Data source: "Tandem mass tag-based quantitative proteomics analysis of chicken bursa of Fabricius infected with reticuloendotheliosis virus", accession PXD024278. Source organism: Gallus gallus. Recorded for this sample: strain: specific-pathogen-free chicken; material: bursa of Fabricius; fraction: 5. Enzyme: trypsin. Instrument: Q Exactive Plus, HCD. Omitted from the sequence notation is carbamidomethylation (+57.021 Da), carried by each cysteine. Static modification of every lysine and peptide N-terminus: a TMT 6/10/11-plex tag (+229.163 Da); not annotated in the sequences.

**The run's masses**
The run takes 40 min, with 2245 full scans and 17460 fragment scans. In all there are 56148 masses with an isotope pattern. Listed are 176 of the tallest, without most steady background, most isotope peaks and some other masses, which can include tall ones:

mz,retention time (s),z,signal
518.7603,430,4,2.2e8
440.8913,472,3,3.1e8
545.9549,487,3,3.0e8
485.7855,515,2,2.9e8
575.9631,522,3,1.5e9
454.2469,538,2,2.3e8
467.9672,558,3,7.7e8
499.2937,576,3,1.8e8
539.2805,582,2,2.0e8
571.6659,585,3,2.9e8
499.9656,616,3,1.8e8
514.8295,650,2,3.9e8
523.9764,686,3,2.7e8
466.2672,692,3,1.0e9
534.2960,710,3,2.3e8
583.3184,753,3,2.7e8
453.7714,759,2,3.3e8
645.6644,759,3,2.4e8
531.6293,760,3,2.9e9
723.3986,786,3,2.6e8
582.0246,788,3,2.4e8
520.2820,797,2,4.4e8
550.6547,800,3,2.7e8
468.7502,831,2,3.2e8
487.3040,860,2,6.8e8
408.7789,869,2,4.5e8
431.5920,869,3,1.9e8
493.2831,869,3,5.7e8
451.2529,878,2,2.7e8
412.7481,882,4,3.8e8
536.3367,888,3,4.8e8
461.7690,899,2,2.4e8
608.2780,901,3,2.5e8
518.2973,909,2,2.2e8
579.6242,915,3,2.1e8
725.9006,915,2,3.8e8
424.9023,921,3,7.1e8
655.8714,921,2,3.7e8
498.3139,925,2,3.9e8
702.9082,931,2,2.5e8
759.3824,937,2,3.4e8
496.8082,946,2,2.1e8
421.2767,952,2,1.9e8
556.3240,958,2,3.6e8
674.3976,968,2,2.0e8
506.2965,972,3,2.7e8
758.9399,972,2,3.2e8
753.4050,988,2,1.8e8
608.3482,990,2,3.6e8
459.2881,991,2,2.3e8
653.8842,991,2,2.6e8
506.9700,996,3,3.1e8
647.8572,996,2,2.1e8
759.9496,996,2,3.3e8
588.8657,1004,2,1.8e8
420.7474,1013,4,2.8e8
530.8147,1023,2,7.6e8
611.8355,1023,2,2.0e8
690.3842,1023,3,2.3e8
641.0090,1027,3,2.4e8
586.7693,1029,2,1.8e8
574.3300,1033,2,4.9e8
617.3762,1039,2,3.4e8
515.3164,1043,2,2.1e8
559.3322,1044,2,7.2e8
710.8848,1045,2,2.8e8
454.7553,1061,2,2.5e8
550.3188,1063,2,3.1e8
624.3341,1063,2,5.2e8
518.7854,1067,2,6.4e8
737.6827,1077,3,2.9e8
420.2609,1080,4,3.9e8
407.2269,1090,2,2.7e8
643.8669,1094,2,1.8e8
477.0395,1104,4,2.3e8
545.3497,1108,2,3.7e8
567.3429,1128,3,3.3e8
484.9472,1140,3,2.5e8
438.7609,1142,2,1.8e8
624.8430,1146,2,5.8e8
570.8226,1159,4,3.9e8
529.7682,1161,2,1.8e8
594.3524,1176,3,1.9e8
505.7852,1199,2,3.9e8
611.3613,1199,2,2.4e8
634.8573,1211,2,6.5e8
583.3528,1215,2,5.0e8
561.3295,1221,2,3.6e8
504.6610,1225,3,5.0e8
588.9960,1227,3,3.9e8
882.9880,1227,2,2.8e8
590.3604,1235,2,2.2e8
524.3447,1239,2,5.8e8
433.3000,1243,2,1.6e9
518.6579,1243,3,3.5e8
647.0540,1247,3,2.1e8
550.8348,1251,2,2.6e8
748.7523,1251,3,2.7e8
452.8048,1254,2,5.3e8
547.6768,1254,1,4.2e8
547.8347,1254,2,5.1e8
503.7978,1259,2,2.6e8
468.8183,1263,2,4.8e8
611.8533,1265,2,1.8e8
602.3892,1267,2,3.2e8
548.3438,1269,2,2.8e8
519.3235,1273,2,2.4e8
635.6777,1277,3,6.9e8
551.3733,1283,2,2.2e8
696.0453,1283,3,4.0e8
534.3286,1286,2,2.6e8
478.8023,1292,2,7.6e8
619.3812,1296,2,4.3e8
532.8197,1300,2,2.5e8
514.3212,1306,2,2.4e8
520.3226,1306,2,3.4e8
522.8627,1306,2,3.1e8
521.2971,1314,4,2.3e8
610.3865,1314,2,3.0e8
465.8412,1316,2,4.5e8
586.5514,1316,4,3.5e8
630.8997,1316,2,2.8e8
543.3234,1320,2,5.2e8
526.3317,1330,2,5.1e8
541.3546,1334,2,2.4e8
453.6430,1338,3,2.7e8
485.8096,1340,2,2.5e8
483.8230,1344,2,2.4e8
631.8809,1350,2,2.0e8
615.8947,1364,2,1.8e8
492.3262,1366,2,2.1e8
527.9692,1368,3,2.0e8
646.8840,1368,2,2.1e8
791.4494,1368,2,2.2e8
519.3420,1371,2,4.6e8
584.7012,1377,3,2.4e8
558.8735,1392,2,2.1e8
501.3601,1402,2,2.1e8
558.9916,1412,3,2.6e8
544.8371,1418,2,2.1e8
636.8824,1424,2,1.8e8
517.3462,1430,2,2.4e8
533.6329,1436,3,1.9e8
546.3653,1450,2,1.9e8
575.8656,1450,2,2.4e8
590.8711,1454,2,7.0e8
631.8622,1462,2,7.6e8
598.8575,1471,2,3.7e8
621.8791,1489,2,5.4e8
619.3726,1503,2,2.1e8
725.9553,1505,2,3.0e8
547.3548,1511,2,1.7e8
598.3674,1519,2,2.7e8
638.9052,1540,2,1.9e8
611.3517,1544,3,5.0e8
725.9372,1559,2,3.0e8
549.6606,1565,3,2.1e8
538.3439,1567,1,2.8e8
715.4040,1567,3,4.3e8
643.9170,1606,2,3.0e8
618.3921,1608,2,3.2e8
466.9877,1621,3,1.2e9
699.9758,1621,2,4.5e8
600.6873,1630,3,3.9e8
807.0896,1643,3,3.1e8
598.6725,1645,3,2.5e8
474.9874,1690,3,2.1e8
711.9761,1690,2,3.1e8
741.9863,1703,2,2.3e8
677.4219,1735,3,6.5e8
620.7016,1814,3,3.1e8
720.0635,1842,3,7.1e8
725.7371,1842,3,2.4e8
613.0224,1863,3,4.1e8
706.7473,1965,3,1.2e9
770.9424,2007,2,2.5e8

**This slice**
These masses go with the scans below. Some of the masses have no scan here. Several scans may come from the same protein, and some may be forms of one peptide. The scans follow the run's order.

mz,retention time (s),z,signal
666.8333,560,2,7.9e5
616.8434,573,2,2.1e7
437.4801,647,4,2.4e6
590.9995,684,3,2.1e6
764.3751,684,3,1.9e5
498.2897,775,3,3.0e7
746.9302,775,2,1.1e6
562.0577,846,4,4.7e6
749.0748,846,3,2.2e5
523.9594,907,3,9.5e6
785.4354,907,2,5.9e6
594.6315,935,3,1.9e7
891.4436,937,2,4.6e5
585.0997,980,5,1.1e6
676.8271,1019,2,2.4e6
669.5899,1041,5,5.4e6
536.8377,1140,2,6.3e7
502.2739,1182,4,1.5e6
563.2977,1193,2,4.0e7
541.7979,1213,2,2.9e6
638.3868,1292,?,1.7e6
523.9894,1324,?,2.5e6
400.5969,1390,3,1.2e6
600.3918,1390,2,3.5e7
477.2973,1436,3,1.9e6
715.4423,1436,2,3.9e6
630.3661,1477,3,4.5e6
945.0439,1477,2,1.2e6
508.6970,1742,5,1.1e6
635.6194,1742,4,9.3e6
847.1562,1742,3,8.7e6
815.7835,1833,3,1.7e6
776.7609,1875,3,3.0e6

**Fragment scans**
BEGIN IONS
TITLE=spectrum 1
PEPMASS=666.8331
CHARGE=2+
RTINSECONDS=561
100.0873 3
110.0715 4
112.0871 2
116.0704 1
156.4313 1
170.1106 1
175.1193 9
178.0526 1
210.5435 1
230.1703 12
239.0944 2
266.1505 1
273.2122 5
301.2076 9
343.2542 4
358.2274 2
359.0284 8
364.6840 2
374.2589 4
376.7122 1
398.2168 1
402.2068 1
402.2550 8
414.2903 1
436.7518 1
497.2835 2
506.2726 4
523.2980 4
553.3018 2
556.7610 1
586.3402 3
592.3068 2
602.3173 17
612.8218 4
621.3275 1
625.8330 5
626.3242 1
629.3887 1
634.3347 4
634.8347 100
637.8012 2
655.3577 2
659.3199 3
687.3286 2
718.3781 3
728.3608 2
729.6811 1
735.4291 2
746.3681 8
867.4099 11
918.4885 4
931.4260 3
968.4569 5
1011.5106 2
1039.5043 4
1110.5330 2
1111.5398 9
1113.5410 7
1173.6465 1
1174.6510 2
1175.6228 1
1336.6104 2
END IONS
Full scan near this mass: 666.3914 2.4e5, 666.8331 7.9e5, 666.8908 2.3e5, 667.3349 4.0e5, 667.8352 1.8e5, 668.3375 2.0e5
What each peak is: {"y1 +R": 175.1193, "b1 +A": 301.2076, "b2 +T": 402.2550, "b4 +PS": 586.3402, "b5 +C": 746.3681, "b8 +PPA": 1011.5106, "y5-CH4SO": 523.2980, "y8-CH4SO": 867.4099, "y9-CH4SO": 968.4569, "b5-H2O": 728.3608, "a1": 273.2122, "a2": 374.2589, "a5": 718.3781, "parent-CH4SO++": 634.8347, "immonium R-NH3": 112.0871, "tag ion": 230.1703}
Best match: ATPSCPPAM(+15.99)R
Chance of being right: 80%
Also possible: another sequence or form - 20%
From: Transmembrane protein 214 (TMEM214, A0A8V0XVN2), if the peptide is right

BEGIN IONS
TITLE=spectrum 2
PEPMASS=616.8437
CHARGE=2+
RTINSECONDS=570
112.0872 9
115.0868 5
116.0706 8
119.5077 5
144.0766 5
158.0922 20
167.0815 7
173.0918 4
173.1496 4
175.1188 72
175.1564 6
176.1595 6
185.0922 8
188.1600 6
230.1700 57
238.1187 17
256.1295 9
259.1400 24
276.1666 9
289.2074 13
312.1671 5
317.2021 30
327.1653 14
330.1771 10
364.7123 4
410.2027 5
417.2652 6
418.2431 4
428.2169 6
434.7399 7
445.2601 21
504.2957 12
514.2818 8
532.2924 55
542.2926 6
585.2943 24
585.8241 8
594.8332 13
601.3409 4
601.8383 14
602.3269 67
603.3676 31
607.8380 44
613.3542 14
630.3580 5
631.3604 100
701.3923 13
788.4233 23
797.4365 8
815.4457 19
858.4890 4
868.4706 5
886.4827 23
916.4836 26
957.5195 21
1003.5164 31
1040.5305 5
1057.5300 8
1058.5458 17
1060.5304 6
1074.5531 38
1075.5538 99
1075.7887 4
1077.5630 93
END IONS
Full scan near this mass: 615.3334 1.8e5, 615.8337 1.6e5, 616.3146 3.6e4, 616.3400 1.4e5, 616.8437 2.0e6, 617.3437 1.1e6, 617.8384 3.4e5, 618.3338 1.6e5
What each peak is: {"y1 +R": 175.1188, "y2 +T": 276.1666, "y4 +AA": 418.2431, "y6 +PS": 602.3269, "y7 +V": 701.3923, "y8 +S": 788.4233, "y9 +Q": 916.4836, "b1 +S": 317.2021, "b2 +Q": 445.2601, "b3 +S": 532.2924, "b4 +V": 631.3604, "b6 +PS": 815.4457, "b7 +A": 886.4827, "b8 +A": 957.5195, "y1-NH3": 158.0922, "y2-NH3": 259.1400, "y3-NH3": 330.1771, "y6-NH3": 585.2943, "b3-H2O": 514.2818, "b4-H2O": 613.3542, "b6-H2O": 797.4365, "b7-H2O": 868.4706, "a1": 289.2074, "a2": 417.2652, "a3": 504.2957, "a4": 603.3676, "a7": 858.4890, "parent-H2O++": 607.8380, "internal PS-H2O": 167.0815, "internal AT": 173.0918, "internal PS": 185.0922, "internal PSA-H2O": 238.1187, "internal PSA": 256.1295, "internal PSAA": 327.1653, "internal PSAAT": 428.2169, "immonium R-NH3": 112.0872, "tag ion": 230.1700}
Best match: SQSVPSAATR
Chance of being right: 99%
From: Tensin-1 (TNS1, Q04205)

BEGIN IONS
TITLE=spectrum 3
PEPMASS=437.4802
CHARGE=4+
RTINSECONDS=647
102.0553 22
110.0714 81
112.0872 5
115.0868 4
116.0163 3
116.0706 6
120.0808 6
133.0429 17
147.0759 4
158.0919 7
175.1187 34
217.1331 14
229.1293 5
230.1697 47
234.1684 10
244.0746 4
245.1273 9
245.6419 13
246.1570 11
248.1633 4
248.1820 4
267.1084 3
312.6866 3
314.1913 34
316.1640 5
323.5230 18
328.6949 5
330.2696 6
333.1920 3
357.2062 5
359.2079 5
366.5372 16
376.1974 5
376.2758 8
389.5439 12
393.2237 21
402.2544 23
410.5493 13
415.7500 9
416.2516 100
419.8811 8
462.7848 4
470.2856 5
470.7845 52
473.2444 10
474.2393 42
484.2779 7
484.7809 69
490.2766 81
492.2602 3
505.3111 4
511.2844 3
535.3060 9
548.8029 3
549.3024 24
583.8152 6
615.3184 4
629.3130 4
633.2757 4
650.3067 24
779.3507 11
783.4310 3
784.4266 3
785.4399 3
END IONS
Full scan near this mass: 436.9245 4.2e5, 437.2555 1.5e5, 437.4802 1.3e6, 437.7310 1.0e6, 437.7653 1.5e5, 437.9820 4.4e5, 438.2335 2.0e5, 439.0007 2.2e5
What each peak is: {"y1 +R": 175.1187, "y2 +A": 246.1570, "y3 +F": 393.2237, "y4 +P": 490.2766, "y4++": 245.6419, "y5 +C": 650.3067, "y6 +E": 779.3507, "b1 +E": 359.2079, "b2 +D": 474.2393, "b3++ +K": 416.2516, "b4++ +H": 484.7809, "b4+++": 323.5230, "b5++ +E": 549.3024, "b5+++": 366.5372, "b6++ +C": 629.3130, "b6+++": 419.8811, "y1-NH3": 158.0919, "y2-NH3": 229.1293, "y3-NH3": 376.1974, "y5-NH3": 633.2757, "internal PF-CO": 217.1331, "internal PF": 245.1273, "internal HE": 267.1084, "internal PFA": 316.1640, "immonium E": 102.0553, "immonium H": 110.0714, "immonium R-NH3": 112.0872, "immonium F": 120.0808, "immonium C(cam)": 133.0429, "tag ion": 230.1697}
Best match: EDKHECPFAR
Chance of being right: 99%
From: Engulfment and cell motility 3 (ELMO3, A0A8V0ZGG8)

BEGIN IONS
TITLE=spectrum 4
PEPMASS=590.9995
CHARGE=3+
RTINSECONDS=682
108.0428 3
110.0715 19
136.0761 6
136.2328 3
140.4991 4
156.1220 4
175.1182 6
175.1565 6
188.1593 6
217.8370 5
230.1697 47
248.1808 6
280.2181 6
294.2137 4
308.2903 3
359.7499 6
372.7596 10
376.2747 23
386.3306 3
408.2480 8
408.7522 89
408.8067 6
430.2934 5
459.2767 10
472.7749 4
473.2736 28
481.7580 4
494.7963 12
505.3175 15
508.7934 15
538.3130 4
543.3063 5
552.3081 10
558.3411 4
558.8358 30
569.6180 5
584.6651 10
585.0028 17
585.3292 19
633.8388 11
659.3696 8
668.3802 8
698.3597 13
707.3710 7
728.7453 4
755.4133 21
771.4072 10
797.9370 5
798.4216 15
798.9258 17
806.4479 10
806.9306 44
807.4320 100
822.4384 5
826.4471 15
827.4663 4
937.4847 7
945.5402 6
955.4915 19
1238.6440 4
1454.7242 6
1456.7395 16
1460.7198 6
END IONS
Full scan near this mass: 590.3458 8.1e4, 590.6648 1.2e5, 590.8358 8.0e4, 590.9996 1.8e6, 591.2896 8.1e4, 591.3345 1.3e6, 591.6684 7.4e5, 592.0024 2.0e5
What each peak is: {"y1 +K": 376.2747, "y2 +E": 505.3175, "y3 +Y": 668.3802, "y4 +S": 755.4133, "y5 +A": 826.4471, "y6 +E": 955.4915, "b1++ +K": 294.2137, "b3++ +ND": 408.7522, "b4 +E": 945.5402, "b4++": 473.2736, "b5++ +A": 508.7934, "b6++ +S": 552.3081, "b7++ +Y": 633.8388, "b8++ +E": 698.3597, "y6-H2O": 937.4847, "b6-H2O++": 543.3063, "parent-NH3+++": 585.3292, "immonium Y": 136.0761, "tag ion": 230.1697}
Best match: KNDEASYEK
Chance of being right: 99%
From: Enhancer of polycomb homolog (EPC1, A0A8V0XMX7)

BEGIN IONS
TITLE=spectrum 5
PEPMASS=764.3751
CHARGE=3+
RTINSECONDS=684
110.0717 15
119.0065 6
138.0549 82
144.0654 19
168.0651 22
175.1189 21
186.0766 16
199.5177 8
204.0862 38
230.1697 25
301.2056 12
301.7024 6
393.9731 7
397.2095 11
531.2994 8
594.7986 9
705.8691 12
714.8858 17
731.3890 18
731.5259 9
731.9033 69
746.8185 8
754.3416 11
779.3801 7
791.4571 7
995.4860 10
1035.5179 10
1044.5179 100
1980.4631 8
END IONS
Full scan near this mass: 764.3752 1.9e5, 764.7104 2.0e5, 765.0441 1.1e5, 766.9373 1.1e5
What each peak is: no assignments
Best match: no reliable match

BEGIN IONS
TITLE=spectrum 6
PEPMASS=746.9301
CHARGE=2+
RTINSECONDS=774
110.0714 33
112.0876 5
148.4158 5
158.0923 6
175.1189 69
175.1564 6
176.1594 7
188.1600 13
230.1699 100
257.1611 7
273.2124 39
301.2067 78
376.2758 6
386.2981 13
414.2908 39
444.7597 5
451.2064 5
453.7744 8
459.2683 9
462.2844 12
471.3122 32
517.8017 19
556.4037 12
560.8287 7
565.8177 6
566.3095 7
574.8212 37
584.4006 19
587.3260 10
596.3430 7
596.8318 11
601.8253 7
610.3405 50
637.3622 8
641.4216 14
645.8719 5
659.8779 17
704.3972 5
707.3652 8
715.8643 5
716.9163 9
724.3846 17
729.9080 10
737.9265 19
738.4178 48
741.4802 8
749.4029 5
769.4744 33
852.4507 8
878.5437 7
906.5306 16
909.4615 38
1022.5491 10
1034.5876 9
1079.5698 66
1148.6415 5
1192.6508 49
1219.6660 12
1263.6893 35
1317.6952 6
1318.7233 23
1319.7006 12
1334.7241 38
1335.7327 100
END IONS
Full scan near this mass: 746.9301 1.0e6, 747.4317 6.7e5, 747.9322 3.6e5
What each peak is: {"y1 +R": 175.1189, "y4 +NAV": 459.2683, "y5 +Q": 587.3260, "y6 +H": 724.3846, "y7 +Q": 852.4507, "y8 +G": 909.4615, "y9 +L": 1022.5491, "y10 +G": 1079.5698, "y11 +L": 1192.6508, "y11++": 596.8318, "b1 +A": 301.2067, "b2 +L": 414.2908, "b3 +G": 471.3122, "b4 +L": 584.4006, "b5 +G": 641.4216, "b6 +Q": 769.4744, "b7 +H": 906.5306, "b7++": 453.7744, "b8 +Q": 1034.5876, "b8++": 517.8017, "b9 +N": 1148.6415, "b9++": 574.8212, "b10 +A": 1219.6660, "b10++": 610.3405, "b11 +V": 1318.7233, "b11++": 659.8779, "y1-NH3": 158.0923, "y2-NH3": 257.1611, "y6-NH3": 707.3652, "b7-H2O++": 444.7597, "b9-H2O++": 565.8177, "b9-NH3++": 566.3095, "b10-NH3++": 601.8253, "a1": 273.2124, "a2": 386.2981, "a4": 556.4037, "a6": 741.4802, "a7": 878.5437, "parent-H2O++": 737.9265, "parent-NH3++": 738.4178, "internal GQHQ": 451.2064, "immonium H": 110.0714, "immonium R-NH3": 112.0876, "tag ion": 230.1699}
Best match: ALGLGQHQNAVR
Chance of being right: 99%
From: Calpain-1 catalytic subunit (O42133)

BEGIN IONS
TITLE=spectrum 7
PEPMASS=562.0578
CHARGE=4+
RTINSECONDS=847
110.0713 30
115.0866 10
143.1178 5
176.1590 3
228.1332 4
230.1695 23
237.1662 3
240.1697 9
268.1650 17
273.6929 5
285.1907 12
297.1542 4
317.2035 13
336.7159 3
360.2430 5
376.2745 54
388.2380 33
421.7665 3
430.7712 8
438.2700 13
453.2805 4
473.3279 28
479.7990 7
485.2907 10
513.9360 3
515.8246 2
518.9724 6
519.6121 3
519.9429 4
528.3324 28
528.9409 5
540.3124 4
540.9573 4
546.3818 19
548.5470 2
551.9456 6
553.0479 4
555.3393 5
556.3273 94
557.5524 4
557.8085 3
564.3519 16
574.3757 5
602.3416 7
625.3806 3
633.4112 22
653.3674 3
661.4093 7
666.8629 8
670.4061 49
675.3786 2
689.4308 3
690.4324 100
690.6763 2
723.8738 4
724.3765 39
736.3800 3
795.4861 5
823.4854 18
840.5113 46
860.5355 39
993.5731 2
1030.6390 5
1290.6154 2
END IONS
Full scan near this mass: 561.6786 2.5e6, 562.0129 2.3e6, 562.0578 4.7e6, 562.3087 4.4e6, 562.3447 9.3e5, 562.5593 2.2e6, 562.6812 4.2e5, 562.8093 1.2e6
What each peak is: {"y1 +K": 376.2745, "y2 +P": 473.3279, "y2++": 237.1662, "y3 +T": 574.3757, "y4 +S": 661.4093, "b4++": 479.7990, "b6++ +MN": 602.3416, "b7++ +E": 666.8629, "b8++ +D": 724.3765, "b9+++ +H": 528.9409, "parent-H2O++++": 557.5524, "immonium H": 110.0713, "tag ion": 230.1695, "parent-H2O++++ M+1": 557.8085}
Best match: IKEEMNEDHSTPK
Chance of being right: 99%
From: Serine/threonine-protein kinase TAO3 (TAOK3, Q9I9E0)

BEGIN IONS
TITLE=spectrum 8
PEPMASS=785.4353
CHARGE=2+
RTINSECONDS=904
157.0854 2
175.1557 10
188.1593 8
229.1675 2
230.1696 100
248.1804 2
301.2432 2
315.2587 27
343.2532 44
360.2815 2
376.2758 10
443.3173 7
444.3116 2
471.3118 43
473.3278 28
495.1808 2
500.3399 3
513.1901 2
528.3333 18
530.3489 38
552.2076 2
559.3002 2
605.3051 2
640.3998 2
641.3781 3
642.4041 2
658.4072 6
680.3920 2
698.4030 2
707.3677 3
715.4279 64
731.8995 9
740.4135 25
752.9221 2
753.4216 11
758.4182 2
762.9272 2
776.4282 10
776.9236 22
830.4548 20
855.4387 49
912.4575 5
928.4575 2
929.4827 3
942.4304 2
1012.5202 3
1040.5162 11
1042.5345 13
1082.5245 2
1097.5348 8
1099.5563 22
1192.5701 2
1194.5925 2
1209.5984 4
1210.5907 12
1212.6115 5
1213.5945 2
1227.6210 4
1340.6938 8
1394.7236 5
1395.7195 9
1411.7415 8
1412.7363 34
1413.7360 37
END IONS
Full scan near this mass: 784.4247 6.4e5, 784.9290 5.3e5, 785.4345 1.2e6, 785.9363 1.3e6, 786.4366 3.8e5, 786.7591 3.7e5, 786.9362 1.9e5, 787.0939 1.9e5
What each peak is: {"y1 +K": 376.2758, "y2 +P": 473.3278, "y3 +G": 530.3489, "y4 +Q": 658.4072, "y5 +G": 715.4279, "y6 +N(+0.98)": 830.4548, "y8 +PD": 1042.5345, "y9 +G": 1099.5563, "y10 +Q": 1227.6210, "b1 +L": 343.2532, "b2 +Q": 471.3118, "b3 +G": 528.3333, "b5 +PD": 740.4135, "b6 +N(+0.98)": 855.4387, "b7 +G": 912.4575, "b8 +Q": 1040.5162, "b9 +G": 1097.5348, "b10 +P": 1194.5925, "y4-H2O": 640.3998, "y4-NH3": 641.3781, "y5-NH3": 698.4030, "y7-NH3": 928.4575, "y9-NH3": 1082.5245, "y10-H2O": 1209.5984, "y10-NH3": 1210.5907, "y10-H2O++": 605.3051, "a1": 315.2587, "a2": 443.3173, "a3": 500.3399, "a8": 1012.5202, "parent-H2O++": 776.4282, "parent-NH3++": 776.9236, "internal PDN(+0.98)GQ": 513.1901, "tag ion": 230.1696}
Best match: LQGPDN(+0.98)GQGPK
Chance of being right: 99%
From: Thioredoxin-like protein 1 (TXNL1, A0A8V0Y035)

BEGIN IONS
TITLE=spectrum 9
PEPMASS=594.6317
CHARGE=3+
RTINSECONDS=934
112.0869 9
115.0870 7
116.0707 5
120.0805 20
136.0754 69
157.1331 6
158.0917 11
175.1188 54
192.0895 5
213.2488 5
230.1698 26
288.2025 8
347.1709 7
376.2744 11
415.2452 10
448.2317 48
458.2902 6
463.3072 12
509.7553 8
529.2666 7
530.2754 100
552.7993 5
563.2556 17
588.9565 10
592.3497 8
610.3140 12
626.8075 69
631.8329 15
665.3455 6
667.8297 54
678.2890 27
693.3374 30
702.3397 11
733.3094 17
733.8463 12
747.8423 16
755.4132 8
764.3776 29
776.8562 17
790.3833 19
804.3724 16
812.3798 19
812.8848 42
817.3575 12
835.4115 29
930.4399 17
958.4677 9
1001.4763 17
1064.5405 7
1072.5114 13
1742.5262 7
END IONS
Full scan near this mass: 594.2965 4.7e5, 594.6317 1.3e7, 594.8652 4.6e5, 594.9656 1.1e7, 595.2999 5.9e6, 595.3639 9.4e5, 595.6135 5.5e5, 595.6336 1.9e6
What each peak is: {"y1 +R": 175.1188, "y2 +L": 288.2025, "y3 +C": 448.2317, "y4 +D": 563.2556, "y5 +D": 678.2890, "y8++ +ALR": 509.7553, "y10++ +YA": 626.8075, "b2 +GQ": 415.2452, "b3 +D": 530.2754, "b4 +Y": 693.3374, "b5 +A": 764.3776, "b6 +A": 835.4115, "b8++ +LR": 552.7993, "b9++ +D": 610.3140, "b10++ +D": 667.8297, "b11++ +C": 747.8423, "b12++ +L": 804.3724, "y1-NH3": 158.0917, "y6-NH3": 817.3575, "y7-NH3": 930.4399, "y8-NH3": 1001.4763, "y9-NH3": 1072.5114, "a4": 665.3455, "parent-NH3+++": 588.9565, "immonium R-NH3": 112.0869, "immonium Y": 136.0754, "tag ion": 230.1698}
Best match: GQDYAALRDDCLR
Chance of being right: 99%
From: Calpain-1 catalytic subunit (O42133)

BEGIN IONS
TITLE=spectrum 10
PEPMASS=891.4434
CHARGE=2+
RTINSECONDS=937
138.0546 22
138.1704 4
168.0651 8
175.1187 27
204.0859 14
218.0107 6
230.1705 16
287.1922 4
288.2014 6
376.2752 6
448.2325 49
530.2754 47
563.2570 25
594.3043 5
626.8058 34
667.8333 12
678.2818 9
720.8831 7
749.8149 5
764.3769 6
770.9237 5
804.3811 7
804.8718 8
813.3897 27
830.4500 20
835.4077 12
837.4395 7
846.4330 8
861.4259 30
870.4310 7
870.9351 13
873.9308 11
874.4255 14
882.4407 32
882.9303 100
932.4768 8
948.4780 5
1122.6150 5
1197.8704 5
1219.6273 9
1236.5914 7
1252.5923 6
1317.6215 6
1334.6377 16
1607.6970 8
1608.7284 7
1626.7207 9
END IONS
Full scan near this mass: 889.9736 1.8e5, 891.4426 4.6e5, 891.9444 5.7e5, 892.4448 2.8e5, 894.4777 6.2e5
The same neutral mass as scan 9, in a different charge state and at about the same time. Shared peaks include scan 9's b10++, b12++, y1, y2, y3, y4, y5 and y10++.
What each peak is: {"y1 +R": 175.1187, "y2 +L": 288.2014, "y3 +C": 448.2325, "y4 +D": 563.2570, "y5 +D": 678.2818, "y10": 1252.5923, "y10++": 626.8058, "b1 +G": 287.1922, "b3 +QD": 530.2754, "b5 +YA": 764.3769, "b6 +A": 835.4077, "b9 +LRD": 1219.6273, "b10 +D": 1334.6377, "b10++": 667.8333, "b12++ +CL": 804.3811, "b10-NH3": 1317.6215, "parent-H2O++": 882.4407, "parent-NH3++": 882.9303, "tag ion": 230.1705}
Best match: GQDYAALRDDCLR
Chance of being right: 99%
From: Calpain-1 catalytic subunit (O42133)

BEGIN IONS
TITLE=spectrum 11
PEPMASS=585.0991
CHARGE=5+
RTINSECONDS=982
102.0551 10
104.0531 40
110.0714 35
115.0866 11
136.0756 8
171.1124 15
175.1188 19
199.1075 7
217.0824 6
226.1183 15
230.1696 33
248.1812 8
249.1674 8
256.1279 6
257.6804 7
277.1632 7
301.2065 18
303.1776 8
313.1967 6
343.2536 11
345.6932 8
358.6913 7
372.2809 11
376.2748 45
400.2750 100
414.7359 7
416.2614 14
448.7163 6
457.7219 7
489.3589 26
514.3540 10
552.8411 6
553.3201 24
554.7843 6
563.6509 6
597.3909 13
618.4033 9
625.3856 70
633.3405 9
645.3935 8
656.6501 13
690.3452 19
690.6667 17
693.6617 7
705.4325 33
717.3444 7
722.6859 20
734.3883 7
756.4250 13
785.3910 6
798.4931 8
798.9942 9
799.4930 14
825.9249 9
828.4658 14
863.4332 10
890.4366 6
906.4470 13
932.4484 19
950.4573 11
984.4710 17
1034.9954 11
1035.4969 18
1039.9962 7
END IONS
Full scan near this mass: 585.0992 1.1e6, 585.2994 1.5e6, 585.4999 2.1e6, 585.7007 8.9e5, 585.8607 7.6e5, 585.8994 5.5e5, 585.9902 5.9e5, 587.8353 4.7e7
What each peak is: {"y1 +R": 175.1188, "y2 +Q": 303.1776, "y3 +L": 416.2614, "y4 +H": 553.3201, "y4++": 277.1632, "y5++ +H": 345.6932, "y7 +SE": 906.4470, "y8 +E": 1035.4969, "y11++ +KEE": 825.9249, "y12++ +E": 890.4366, "y14++ +GM": 984.4710, "y14+++": 656.6501, "y15++ +T": 1034.9954, "y16+++ +P": 722.6859, "b1 +A": 301.2065, "b2 +V": 400.2750, "b4 +PQ": 625.3856, "b5 +M": 756.4250, "a2": 372.2809, "a4": 597.3909, "internal PT-CO": 171.1124, "internal PT": 199.1075, "internal ES": 217.0824, "internal PQ": 226.1183, "internal PTG": 256.1279, "immonium E": 102.0551, "immonium M": 104.0531, "immonium H": 110.0714, "tag ion": 230.1696}
Best match: AVPQMPTGMEKEEESEHHLQR
Chance of being right: 99%
From: Enhancer of polycomb homolog (EPC1, A0A8V0XMX7)

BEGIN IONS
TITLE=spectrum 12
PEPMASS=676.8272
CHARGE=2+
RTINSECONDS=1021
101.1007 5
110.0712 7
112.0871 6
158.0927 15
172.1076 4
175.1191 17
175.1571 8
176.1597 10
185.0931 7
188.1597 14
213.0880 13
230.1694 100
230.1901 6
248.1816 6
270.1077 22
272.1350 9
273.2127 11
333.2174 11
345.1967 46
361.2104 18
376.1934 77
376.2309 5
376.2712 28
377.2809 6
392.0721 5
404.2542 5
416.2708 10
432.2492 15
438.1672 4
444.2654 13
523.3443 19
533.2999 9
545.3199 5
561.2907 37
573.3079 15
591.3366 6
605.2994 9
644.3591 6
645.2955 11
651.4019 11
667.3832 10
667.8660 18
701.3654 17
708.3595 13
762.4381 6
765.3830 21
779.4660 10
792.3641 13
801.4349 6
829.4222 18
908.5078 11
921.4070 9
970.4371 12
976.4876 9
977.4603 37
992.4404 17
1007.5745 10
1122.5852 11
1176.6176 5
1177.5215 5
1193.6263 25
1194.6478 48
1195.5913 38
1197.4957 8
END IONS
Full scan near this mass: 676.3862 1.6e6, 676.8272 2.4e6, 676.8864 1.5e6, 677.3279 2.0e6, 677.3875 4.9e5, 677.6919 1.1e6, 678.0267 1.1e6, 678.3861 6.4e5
What each peak is: {"y1 +R": 175.1191, "y4 +SGG": 376.1934, "y7 +GPD": 645.2955, "y8 +F": 792.3641, "y9 +E": 921.4070, "y10 +A": 992.4404, "b1 +M": 361.2104, "b2 +A": 432.2492, "b3 +E": 561.2907, "b4 +F": 708.3595, "b5 +G": 765.3830, "b7 +PD": 977.4603, "y1-NH3": 158.0927, "y3-NH3": 272.1350, "a1": 333.2174, "a2": 404.2542, "a3": 533.2999, "internal GPD": 270.1077, "immonium R-NH3": 112.0871, "tag ion": 230.1694}
Best match: MAEFGPDSGGR
Chance of being right: 99%
From: YEATS domain-containing protein 4 (GAS41, Q8UVS4)

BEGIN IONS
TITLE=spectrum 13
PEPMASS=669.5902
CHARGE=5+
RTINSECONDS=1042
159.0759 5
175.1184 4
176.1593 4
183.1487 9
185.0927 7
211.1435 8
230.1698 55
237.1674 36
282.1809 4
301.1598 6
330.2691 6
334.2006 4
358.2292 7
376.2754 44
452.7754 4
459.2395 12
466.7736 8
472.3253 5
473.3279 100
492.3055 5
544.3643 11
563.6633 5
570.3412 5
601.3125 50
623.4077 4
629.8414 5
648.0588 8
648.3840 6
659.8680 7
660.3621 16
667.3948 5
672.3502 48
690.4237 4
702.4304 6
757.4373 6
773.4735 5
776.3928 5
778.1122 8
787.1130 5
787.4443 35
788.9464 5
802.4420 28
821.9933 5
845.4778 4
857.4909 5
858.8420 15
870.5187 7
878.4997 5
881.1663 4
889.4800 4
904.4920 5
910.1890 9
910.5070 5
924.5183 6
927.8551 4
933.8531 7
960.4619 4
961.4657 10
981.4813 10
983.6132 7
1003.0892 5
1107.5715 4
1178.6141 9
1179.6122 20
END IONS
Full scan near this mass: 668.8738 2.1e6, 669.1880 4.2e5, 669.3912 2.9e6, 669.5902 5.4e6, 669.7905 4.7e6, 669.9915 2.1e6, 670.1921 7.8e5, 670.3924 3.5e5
What each peak is: {"y1 +K": 376.2754, "y2 +P": 473.3279, "y2++": 237.1674, "y3 +A": 544.3643, "y5 +SA": 702.4304, "y6 +A": 773.4735, "y8 +PL": 983.6132, "y8++": 492.3055, "y12++": 821.9933, "y13++ +P": 870.5187, "y16++ +PPA": 1003.0892, "y19+++ +PDK": 858.8420, "b1 +Q": 358.2292, "b3 +QD": 601.3125, "b4 +A": 672.3502, "b7 +PPD": 981.4813, "b11++": 802.4420, "b16+++": 787.4443, "b18+++ +PL": 857.4909, "b19+++ +A": 881.1663, "b20+++ +S": 910.1890, "b21+++ +A": 933.8531, "internal AS": 159.0759, "internal PL-CO": 183.1487, "internal PS": 185.0927, "internal PL": 211.1435, "internal PLA": 282.1809, "internal PDK": 570.3412, "internal KPPA": 623.4077, "internal PPDK": 667.3948, "internal PSSQK": 757.4373, "tag ion": 230.1698}
Best match: QQDAPPDKPPAPSSQKPLASAAPK picked at isotope +1
Chance of being right: 99%
From: Leupaxin (LPXN, A0A3Q3AMV2)

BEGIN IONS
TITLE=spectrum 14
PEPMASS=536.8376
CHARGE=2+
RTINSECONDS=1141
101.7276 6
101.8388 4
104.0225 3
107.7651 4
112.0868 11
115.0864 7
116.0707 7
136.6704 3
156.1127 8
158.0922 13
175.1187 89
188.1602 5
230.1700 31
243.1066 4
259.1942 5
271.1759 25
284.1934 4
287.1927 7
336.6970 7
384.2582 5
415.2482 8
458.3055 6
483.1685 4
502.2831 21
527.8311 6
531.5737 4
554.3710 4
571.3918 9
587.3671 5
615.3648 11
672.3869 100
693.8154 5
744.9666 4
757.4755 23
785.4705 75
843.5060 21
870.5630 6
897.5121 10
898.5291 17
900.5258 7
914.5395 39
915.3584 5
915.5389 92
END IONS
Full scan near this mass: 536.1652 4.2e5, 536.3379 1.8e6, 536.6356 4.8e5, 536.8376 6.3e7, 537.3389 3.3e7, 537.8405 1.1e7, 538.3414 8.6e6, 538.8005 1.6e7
What each peak is: {"y1 +R": 175.1187, "y4 +GLI": 458.3055, "y5 +L": 571.3918, "b1 +G": 287.1927, "b2 +Q": 415.2482, "b3 +S": 502.2831, "b4 +L": 615.3648, "b5 +G": 672.3869, "b6 +L": 785.4705, "y1-NH3": 158.0922, "y2-NH3": 271.1759, "y3-NH3": 384.2582, "y5-NH3": 554.3710, "a1": 259.1942, "a4": 587.3671, "a6": 757.4755, "parent-H2O++": 527.8311, "immonium R-NH3": 112.0868, "tag ion": 230.1700}
Best match: GQSLGLIR
Chance of being right: 99%
From: Calpain-1 catalytic subunit (O42133)

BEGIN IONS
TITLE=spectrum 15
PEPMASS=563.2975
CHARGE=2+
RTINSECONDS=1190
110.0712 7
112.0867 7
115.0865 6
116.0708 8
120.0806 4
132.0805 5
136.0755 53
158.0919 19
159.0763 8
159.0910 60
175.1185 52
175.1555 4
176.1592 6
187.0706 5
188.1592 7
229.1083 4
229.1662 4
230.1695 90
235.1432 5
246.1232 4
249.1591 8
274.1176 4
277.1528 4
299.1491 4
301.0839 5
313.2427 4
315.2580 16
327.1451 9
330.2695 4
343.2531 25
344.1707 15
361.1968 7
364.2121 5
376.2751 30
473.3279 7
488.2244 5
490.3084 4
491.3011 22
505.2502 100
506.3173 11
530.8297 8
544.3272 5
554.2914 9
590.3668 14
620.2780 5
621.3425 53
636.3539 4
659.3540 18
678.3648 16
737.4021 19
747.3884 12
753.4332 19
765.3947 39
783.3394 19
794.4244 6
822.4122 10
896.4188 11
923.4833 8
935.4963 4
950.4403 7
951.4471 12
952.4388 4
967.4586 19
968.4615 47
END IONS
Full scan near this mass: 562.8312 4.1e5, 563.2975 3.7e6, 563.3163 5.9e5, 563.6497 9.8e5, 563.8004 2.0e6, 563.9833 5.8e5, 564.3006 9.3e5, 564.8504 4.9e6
What each peak is: {"y1 +R": 175.1185, "y2 +W": 361.1968, "y4 +GS": 505.2502, "y5 +D": 620.2780, "y6 +Y": 783.3394, "b1 +L": 343.2531, "b2 +Y": 506.3173, "b3 +D": 621.3425, "b4 +G": 678.3648, "b5 +S": 765.3947, "y1-NH3": 158.0919, "y2-NH3": 344.1707, "y4-NH3": 488.2244, "b5-H2O": 747.3884, "a1": 315.2580, "a5": 737.4021, "parent-H2O++": 554.2914, "internal SW-CO": 246.1232, "internal SW": 274.1176, "immonium R-NH3": 112.0867, "immonium Y": 136.0755, "immonium W": 159.0910, "tag ion": 230.1695}
Best match: LYDGSWR
Chance of being right: 99%
From: Calpain-1 catalytic subunit (O42133)

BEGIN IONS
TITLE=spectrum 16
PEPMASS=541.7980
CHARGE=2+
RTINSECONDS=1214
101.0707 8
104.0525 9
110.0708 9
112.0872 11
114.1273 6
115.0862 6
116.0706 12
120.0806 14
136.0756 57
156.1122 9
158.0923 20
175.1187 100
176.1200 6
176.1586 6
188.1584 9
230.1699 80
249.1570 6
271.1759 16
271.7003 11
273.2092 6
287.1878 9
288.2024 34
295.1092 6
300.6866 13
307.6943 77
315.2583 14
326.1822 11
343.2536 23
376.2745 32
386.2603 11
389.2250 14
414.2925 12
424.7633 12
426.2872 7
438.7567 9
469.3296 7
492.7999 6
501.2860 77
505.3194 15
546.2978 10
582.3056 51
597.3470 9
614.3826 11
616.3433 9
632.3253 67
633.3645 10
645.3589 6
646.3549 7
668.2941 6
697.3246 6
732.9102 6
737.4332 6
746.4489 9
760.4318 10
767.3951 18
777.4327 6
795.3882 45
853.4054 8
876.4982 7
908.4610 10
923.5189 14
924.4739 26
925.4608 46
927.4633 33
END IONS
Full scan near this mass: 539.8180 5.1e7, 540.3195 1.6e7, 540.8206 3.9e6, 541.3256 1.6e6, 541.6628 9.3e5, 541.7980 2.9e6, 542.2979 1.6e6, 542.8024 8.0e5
What each peak is: {"y1 +R": 175.1187, "y2 +L": 288.2024, "y4 +MY": 582.3056, "b1 +G": 287.1878, "b2 +V": 386.2603, "b3 +D": 501.2860, "b4 +M": 632.3253, "b5 +Y": 795.3882, "y1-NH3": 158.0923, "y2-NH3": 271.1759, "a5": 767.3951, "internal MY": 295.1092, "immonium M": 104.0525, "immonium R-NH3": 112.0872, "immonium Y": 136.0756, "tag ion": 230.1699, "y1 M+1": 176.1200}
Best match: GVDMYLR
Chance of being right: 99%
From: Exportin-T (XPOT, E1C593)

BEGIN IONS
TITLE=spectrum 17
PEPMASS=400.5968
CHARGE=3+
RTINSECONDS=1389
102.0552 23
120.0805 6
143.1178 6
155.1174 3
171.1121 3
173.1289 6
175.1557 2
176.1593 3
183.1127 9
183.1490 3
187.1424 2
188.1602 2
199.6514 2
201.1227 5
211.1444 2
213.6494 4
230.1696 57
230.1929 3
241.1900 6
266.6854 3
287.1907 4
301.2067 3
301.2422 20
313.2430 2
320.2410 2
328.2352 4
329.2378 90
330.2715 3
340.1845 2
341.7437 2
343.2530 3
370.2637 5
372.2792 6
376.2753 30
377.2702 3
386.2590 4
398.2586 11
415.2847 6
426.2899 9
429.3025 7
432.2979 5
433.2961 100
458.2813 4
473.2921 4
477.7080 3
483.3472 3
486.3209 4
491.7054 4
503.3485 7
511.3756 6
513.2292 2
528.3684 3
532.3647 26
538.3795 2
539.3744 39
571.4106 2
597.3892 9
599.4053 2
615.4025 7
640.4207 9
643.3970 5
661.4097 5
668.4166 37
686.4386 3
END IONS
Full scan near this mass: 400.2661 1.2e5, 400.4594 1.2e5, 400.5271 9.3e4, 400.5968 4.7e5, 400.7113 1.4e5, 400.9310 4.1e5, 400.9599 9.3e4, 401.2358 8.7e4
What each peak is: {"y1 +K": 376.2753, "y2 +G": 433.2961, "y3 +V": 532.3647, "y3++": 266.6854, "y4 +E": 661.4097, "b1 +V": 329.2378, "b2 +P": 426.2899, "b3 +L": 539.3744, "b4 +E": 668.4166, "y2-H2O": 415.2847, "y4-H2O": 643.3970, "a1": 301.2422, "a3": 511.3756, "a4": 640.4207, "internal PL-CO": 183.1490, "internal PL": 211.1444, "internal PLE": 340.1845, "immonium E": 102.0552, "tag ion": 230.1696}
Best match: VPLEVGK
Chance of being right: 99%
From: Endothelial differentiation-related factor 1 homolog (EDF1, Q5ZMC0)

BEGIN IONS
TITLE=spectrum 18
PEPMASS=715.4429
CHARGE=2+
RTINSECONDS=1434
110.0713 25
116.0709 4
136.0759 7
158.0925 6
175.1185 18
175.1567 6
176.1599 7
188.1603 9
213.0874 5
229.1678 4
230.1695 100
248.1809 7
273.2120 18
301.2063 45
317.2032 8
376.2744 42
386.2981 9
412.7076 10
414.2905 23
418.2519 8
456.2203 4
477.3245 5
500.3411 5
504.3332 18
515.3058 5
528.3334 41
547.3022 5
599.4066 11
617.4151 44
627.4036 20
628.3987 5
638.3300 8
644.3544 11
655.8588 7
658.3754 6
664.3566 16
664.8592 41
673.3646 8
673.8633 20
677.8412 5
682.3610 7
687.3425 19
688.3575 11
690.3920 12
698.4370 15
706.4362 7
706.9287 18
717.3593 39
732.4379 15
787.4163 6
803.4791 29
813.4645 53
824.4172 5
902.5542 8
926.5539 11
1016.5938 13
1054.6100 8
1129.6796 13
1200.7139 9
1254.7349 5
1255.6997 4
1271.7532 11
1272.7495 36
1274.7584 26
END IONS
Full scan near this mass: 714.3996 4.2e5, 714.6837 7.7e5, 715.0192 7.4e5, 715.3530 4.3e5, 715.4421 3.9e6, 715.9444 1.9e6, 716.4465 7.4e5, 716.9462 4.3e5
What each peak is: {"y1 +K": 376.2744, "y2 +Q": 504.3332, "y3 +L": 617.4151, "y4 +D": 732.4379, "y5 +A": 803.4791, "y6 +V": 902.5542, "y7 +N": 1016.5938, "y8 +L": 1129.6796, "b1 +A": 301.2063, "b2 +L": 414.2905, "b3 +N": 528.3334, "b4 +V": 627.4036, "b5 +A": 698.4370, "b6 +D": 813.4645, "b7 +L": 926.5539, "b8 +Q": 1054.6100, "y3-H2O": 599.4066, "a1": 273.2120, "a2": 386.2981, "a3": 500.3411, "parent-H2O++": 706.4362, "parent-NH3++": 706.9287, "tag ion": 230.1695}
Best match: ALNVADLQK
Chance of being right: 99%
From: Transmembrane protein 214 (TMEM214, A0A8V0XVN2)

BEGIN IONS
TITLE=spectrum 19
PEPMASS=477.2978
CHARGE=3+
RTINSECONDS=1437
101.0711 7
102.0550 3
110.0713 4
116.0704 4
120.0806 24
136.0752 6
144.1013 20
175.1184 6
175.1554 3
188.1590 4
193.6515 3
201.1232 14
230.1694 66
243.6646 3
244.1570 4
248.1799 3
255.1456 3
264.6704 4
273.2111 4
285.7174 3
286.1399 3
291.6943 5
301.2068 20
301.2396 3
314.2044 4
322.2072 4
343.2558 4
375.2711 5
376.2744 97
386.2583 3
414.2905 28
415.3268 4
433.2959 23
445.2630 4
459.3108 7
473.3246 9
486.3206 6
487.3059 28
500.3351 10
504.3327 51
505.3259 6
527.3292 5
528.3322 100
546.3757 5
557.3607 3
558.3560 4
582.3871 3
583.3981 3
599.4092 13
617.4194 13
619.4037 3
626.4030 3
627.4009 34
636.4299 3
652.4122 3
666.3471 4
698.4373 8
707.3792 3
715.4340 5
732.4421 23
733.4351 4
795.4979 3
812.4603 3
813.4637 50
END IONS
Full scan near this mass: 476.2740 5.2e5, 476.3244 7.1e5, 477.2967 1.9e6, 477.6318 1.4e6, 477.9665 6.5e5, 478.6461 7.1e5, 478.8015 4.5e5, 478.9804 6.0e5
The same neutral mass as scan 18, at another charge and at about the same time. The peaks in common include that scan's b3, b4, b5, b6, y1, y2, y3 and y4.
What each peak is: {"y1 +K": 376.2744, "y2 +Q": 504.3327, "y3 +L": 617.4194, "y4 +D": 732.4421, "b1 +A": 301.2068, "b2 +L": 414.2905, "b3 +N": 528.3322, "b4 +V": 627.4009, "b5 +A": 698.4373, "b6 +D": 813.4637, "y2-H2O": 486.3206, "y2-NH3": 487.3059, "y2-NH3++": 244.1570, "y3-H2O": 599.4092, "a1": 273.2111, "a3": 500.3351, "internal VAD": 286.1399, "immonium Q": 101.0711, "tag ion": 230.1694}
Best match: ALNVADLQK
Chance of being right: 99%
From: Transmembrane protein 214 (TMEM214, A0A8V0XVN2)

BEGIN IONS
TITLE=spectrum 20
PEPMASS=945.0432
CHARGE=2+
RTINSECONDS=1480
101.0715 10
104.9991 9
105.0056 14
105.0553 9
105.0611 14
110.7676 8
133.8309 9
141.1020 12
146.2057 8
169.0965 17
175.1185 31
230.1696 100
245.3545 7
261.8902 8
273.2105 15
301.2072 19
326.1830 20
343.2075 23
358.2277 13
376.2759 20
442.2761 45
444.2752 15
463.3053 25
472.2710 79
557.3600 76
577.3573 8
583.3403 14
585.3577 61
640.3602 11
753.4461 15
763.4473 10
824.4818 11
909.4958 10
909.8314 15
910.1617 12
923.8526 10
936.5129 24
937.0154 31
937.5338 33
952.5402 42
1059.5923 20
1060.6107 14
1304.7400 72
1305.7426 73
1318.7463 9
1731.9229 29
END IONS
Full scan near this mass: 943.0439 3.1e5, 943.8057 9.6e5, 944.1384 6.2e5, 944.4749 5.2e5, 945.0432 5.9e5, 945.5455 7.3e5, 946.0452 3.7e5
What each peak is: {"y1 +R": 175.1185, "y3 +PA": 343.2075, "y4 +V": 442.2761, "y13": 1304.7400, "b1 +A": 301.2072, "b2 +G": 358.2277, "b3 +N": 472.2710, "b4 +L": 585.3577, "b6 +PA": 753.4461, "b7 +A": 824.4818, "b8 +Q": 952.5402, "y3-NH3": 326.1830, "a1": 273.2105, "a3": 444.2752, "a4": 557.3600, "internal PA-CO": 141.1020, "internal PA": 169.0965, "immonium Q": 101.0715, "tag ion": 230.1696, "y13 M+1": 1305.7426}
Best match: AGNLPAAQPVGLEVPAR
Chance of being right: 99%
From: Tensin-1 (TNS1, Q04205)

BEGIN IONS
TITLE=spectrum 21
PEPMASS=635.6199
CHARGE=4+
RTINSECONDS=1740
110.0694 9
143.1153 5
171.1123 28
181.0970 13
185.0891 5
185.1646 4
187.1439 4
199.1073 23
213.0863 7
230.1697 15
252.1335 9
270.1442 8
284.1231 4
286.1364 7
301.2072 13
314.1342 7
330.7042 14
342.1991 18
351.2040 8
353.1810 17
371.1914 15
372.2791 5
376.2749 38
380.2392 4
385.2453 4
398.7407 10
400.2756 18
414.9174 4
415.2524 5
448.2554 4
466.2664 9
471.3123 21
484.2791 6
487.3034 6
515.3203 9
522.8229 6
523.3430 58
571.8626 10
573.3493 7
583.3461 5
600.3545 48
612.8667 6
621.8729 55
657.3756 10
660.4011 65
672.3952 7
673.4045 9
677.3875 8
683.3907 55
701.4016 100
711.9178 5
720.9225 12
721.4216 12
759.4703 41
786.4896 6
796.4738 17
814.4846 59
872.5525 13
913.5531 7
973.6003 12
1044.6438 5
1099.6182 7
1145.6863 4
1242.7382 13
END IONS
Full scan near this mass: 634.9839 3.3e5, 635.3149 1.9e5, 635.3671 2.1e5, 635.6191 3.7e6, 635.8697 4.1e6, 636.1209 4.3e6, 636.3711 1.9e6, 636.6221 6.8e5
What each peak is: {"y1 +K": 376.2749, "y2 +F": 523.3430, "y3 +H": 660.4011, "y3++": 330.7042, "y4 +V": 759.4703, "y4++": 380.2392, "y5 +I": 872.5525, "y6 +T": 973.6003, "y6++": 487.3034, "y7 +A": 1044.6438, "y7++": 522.8229, "y8 +T": 1145.6863, "y8++": 573.3493, "y9 +P": 1242.7382, "y9++": 621.8729, "y9+++": 414.9174, "y10++ +T": 672.3952, "y11++ +P": 720.9225, "b1 +A": 301.2072, "b2 +V": 400.2756, "b3 +A": 471.3123, "b4 +E": 600.3545, "b5 +T": 701.4016, "b6 +L": 814.4846, "b7 +V": 913.5531, "b9 +AD": 1099.6182, "y9-H2O++": 612.8667, "y11-H2O++": 711.9178, "b5-H2O": 683.3907, "b6-H2O": 796.4738, "a2": 372.2791, "a5": 673.4045, "a6": 786.4896, "internal VA": 171.1123, "internal PT-H2O": 181.0970, "internal PT": 199.1073, "internal DP": 213.0863, "internal PTA-H2O": 252.1335, "internal PTA": 270.1442, "internal ADP": 284.1231, "internal DPT": 314.1342, "internal TPTA": 371.1914, "internal TLVA": 385.2453, "internal PTATI": 484.2791, "internal PTATIV": 583.3461, "immonium H": 110.0694, "tag ion": 230.1697, "y9+++ M+1": 415.2524, "y11++ M+1": 721.4216}
Best match: AVAETLVADPTPTATIVHFK
Chance of being right: 99%
From: Tensin-1 (TNS1, Q04205)

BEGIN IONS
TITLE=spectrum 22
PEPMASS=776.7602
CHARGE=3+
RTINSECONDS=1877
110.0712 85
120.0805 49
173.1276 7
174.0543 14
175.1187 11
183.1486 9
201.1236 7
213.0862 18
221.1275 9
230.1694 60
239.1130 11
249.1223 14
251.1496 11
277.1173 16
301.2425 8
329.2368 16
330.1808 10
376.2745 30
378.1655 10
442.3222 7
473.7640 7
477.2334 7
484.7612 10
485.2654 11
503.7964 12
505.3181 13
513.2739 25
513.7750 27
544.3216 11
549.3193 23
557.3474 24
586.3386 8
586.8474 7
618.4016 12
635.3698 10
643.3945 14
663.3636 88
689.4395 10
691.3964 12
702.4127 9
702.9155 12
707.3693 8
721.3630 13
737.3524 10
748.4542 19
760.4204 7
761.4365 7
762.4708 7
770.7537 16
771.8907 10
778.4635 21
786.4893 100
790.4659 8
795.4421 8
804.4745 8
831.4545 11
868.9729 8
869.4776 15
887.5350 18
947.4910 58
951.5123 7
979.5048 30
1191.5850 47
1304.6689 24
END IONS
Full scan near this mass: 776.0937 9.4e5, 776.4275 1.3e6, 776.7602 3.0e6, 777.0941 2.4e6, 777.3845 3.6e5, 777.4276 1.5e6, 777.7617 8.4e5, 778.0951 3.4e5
What each peak is: {"y1 +K": 376.2745, "y2 +E": 505.3181, "y3 +L": 618.4016, "y4 +A": 689.4395, "y5 +P": 786.4893, "y6 +T": 887.5350, "b1 +V": 329.2368, "b2 +L": 442.3222, "b3 +D": 557.3474, "b5 +FG": 761.4365, "b6 +W(+31.99)": 979.5048, "b8 +PD": 1191.5850, "b9 +L": 1304.6689, "b10++ +H": 721.3630, "b11++ +T": 771.8907, "y7-H2O++": 503.7964, "a1": 301.2425, "a6": 951.5123, "parent-H2O+++": 770.7537, "internal PD": 213.0862, "internal HT": 239.1130, "internal LH": 251.1496, "immonium H": 110.0712, "immonium F": 120.0805, "tag ion": 230.1694}
Best match: VLDFGW(+31.99)PDLHTPALEK
Chance of being right: 90%
From: Tensin-1 (TNS1, Q04205)

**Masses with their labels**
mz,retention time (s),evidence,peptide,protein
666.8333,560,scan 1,ATPSCPPAM(+15.99)R (uncertain),"TMEM214, if the peptide is right"
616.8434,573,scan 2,SQSVPSAATR,TNS1
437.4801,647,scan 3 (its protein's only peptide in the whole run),EDKHECPFAR,ELMO3 (rests on one peptide)
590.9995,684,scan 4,KNDEASYEK,EPC1
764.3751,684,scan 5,unlabelled,-
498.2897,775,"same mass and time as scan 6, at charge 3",ALGLGQHQNAVR,Calpain-1 catalytic subunit (O42133)
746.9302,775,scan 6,ALGLGQHQNAVR,Calpain-1 catalytic subunit (O42133)
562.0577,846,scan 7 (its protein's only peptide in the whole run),IKEEMNEDHSTPK,TAOK3 (rests on one peptide)
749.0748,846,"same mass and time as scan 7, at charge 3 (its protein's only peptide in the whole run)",IKEEMNEDHSTPK,TAOK3 (rests on one peptide)
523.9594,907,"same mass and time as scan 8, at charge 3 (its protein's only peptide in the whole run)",LQGPDN(+0.98)GQGPK,TXNL1 (rests on one peptide)
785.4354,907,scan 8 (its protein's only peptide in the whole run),LQGPDN(+0.98)GQGPK,TXNL1 (rests on one peptide)
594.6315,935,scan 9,GQDYAALRDDCLR,Calpain-1 catalytic subunit (O42133)
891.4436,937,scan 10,GQDYAALRDDCLR,Calpain-1 catalytic subunit (O42133)
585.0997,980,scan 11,AVPQMPTGMEKEEESEHHLQR,EPC1
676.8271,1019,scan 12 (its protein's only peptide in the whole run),MAEFGPDSGGR,GAS41 (rests on one peptide)
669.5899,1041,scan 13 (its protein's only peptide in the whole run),QQDAPPDKPPAPSSQKPLASAAPK picked at isotope +1,LPXN (rests on one peptide)
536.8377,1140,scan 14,GQSLGLIR,Calpain-1 catalytic subunit (O42133)
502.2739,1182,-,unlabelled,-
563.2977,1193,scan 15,LYDGSWR,Calpain-1 catalytic subunit (O42133)
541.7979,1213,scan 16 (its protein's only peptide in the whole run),GVDMYLR,XPOT (rests on one peptide)
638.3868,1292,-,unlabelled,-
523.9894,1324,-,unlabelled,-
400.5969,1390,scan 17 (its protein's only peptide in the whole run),VPLEVGK,EDF1 (rests on one peptide)
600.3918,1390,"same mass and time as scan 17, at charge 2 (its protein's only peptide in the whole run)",VPLEVGK,EDF1 (rests on one peptide)
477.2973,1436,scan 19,ALNVADLQK,TMEM214
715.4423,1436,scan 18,ALNVADLQK,TMEM214
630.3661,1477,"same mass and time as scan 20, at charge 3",AGNLPAAQPVGLEVPAR,TNS1
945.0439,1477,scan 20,AGNLPAAQPVGLEVPAR,TNS1
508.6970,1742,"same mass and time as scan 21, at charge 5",AVAETLVADPTPTATIVHFK,TNS1
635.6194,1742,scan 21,AVAETLVADPTPTATIVHFK,TNS1
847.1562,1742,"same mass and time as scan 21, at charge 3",AVAETLVADPTPTATIVHFK,TNS1
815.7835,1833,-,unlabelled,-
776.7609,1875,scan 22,VLDFGW(+31.99)PDLHTPALEK,TNS1

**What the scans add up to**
- Scans 2, 20, 21 and 22: 4 peptides of Tensin-1 (TNS1, Q04205). These scans cover residues 128-143, 821-830, 1130-1146 and 1630-1649 of its 1744 residues.
- Scans 4 and 11: 2 peptides of Enhancer of polycomb homolog (EPC1, A0A8V0XMX7). These scans cover residues 37-57 and 225-233 of its 876 residues.
- Scans 6, 9, 10, 14 and 15: 4 peptides of Calpain-1 catalytic subunit (O42133). These scans cover residues 25-36, 39-51, 286-293 and 370-376 of its 715 residues.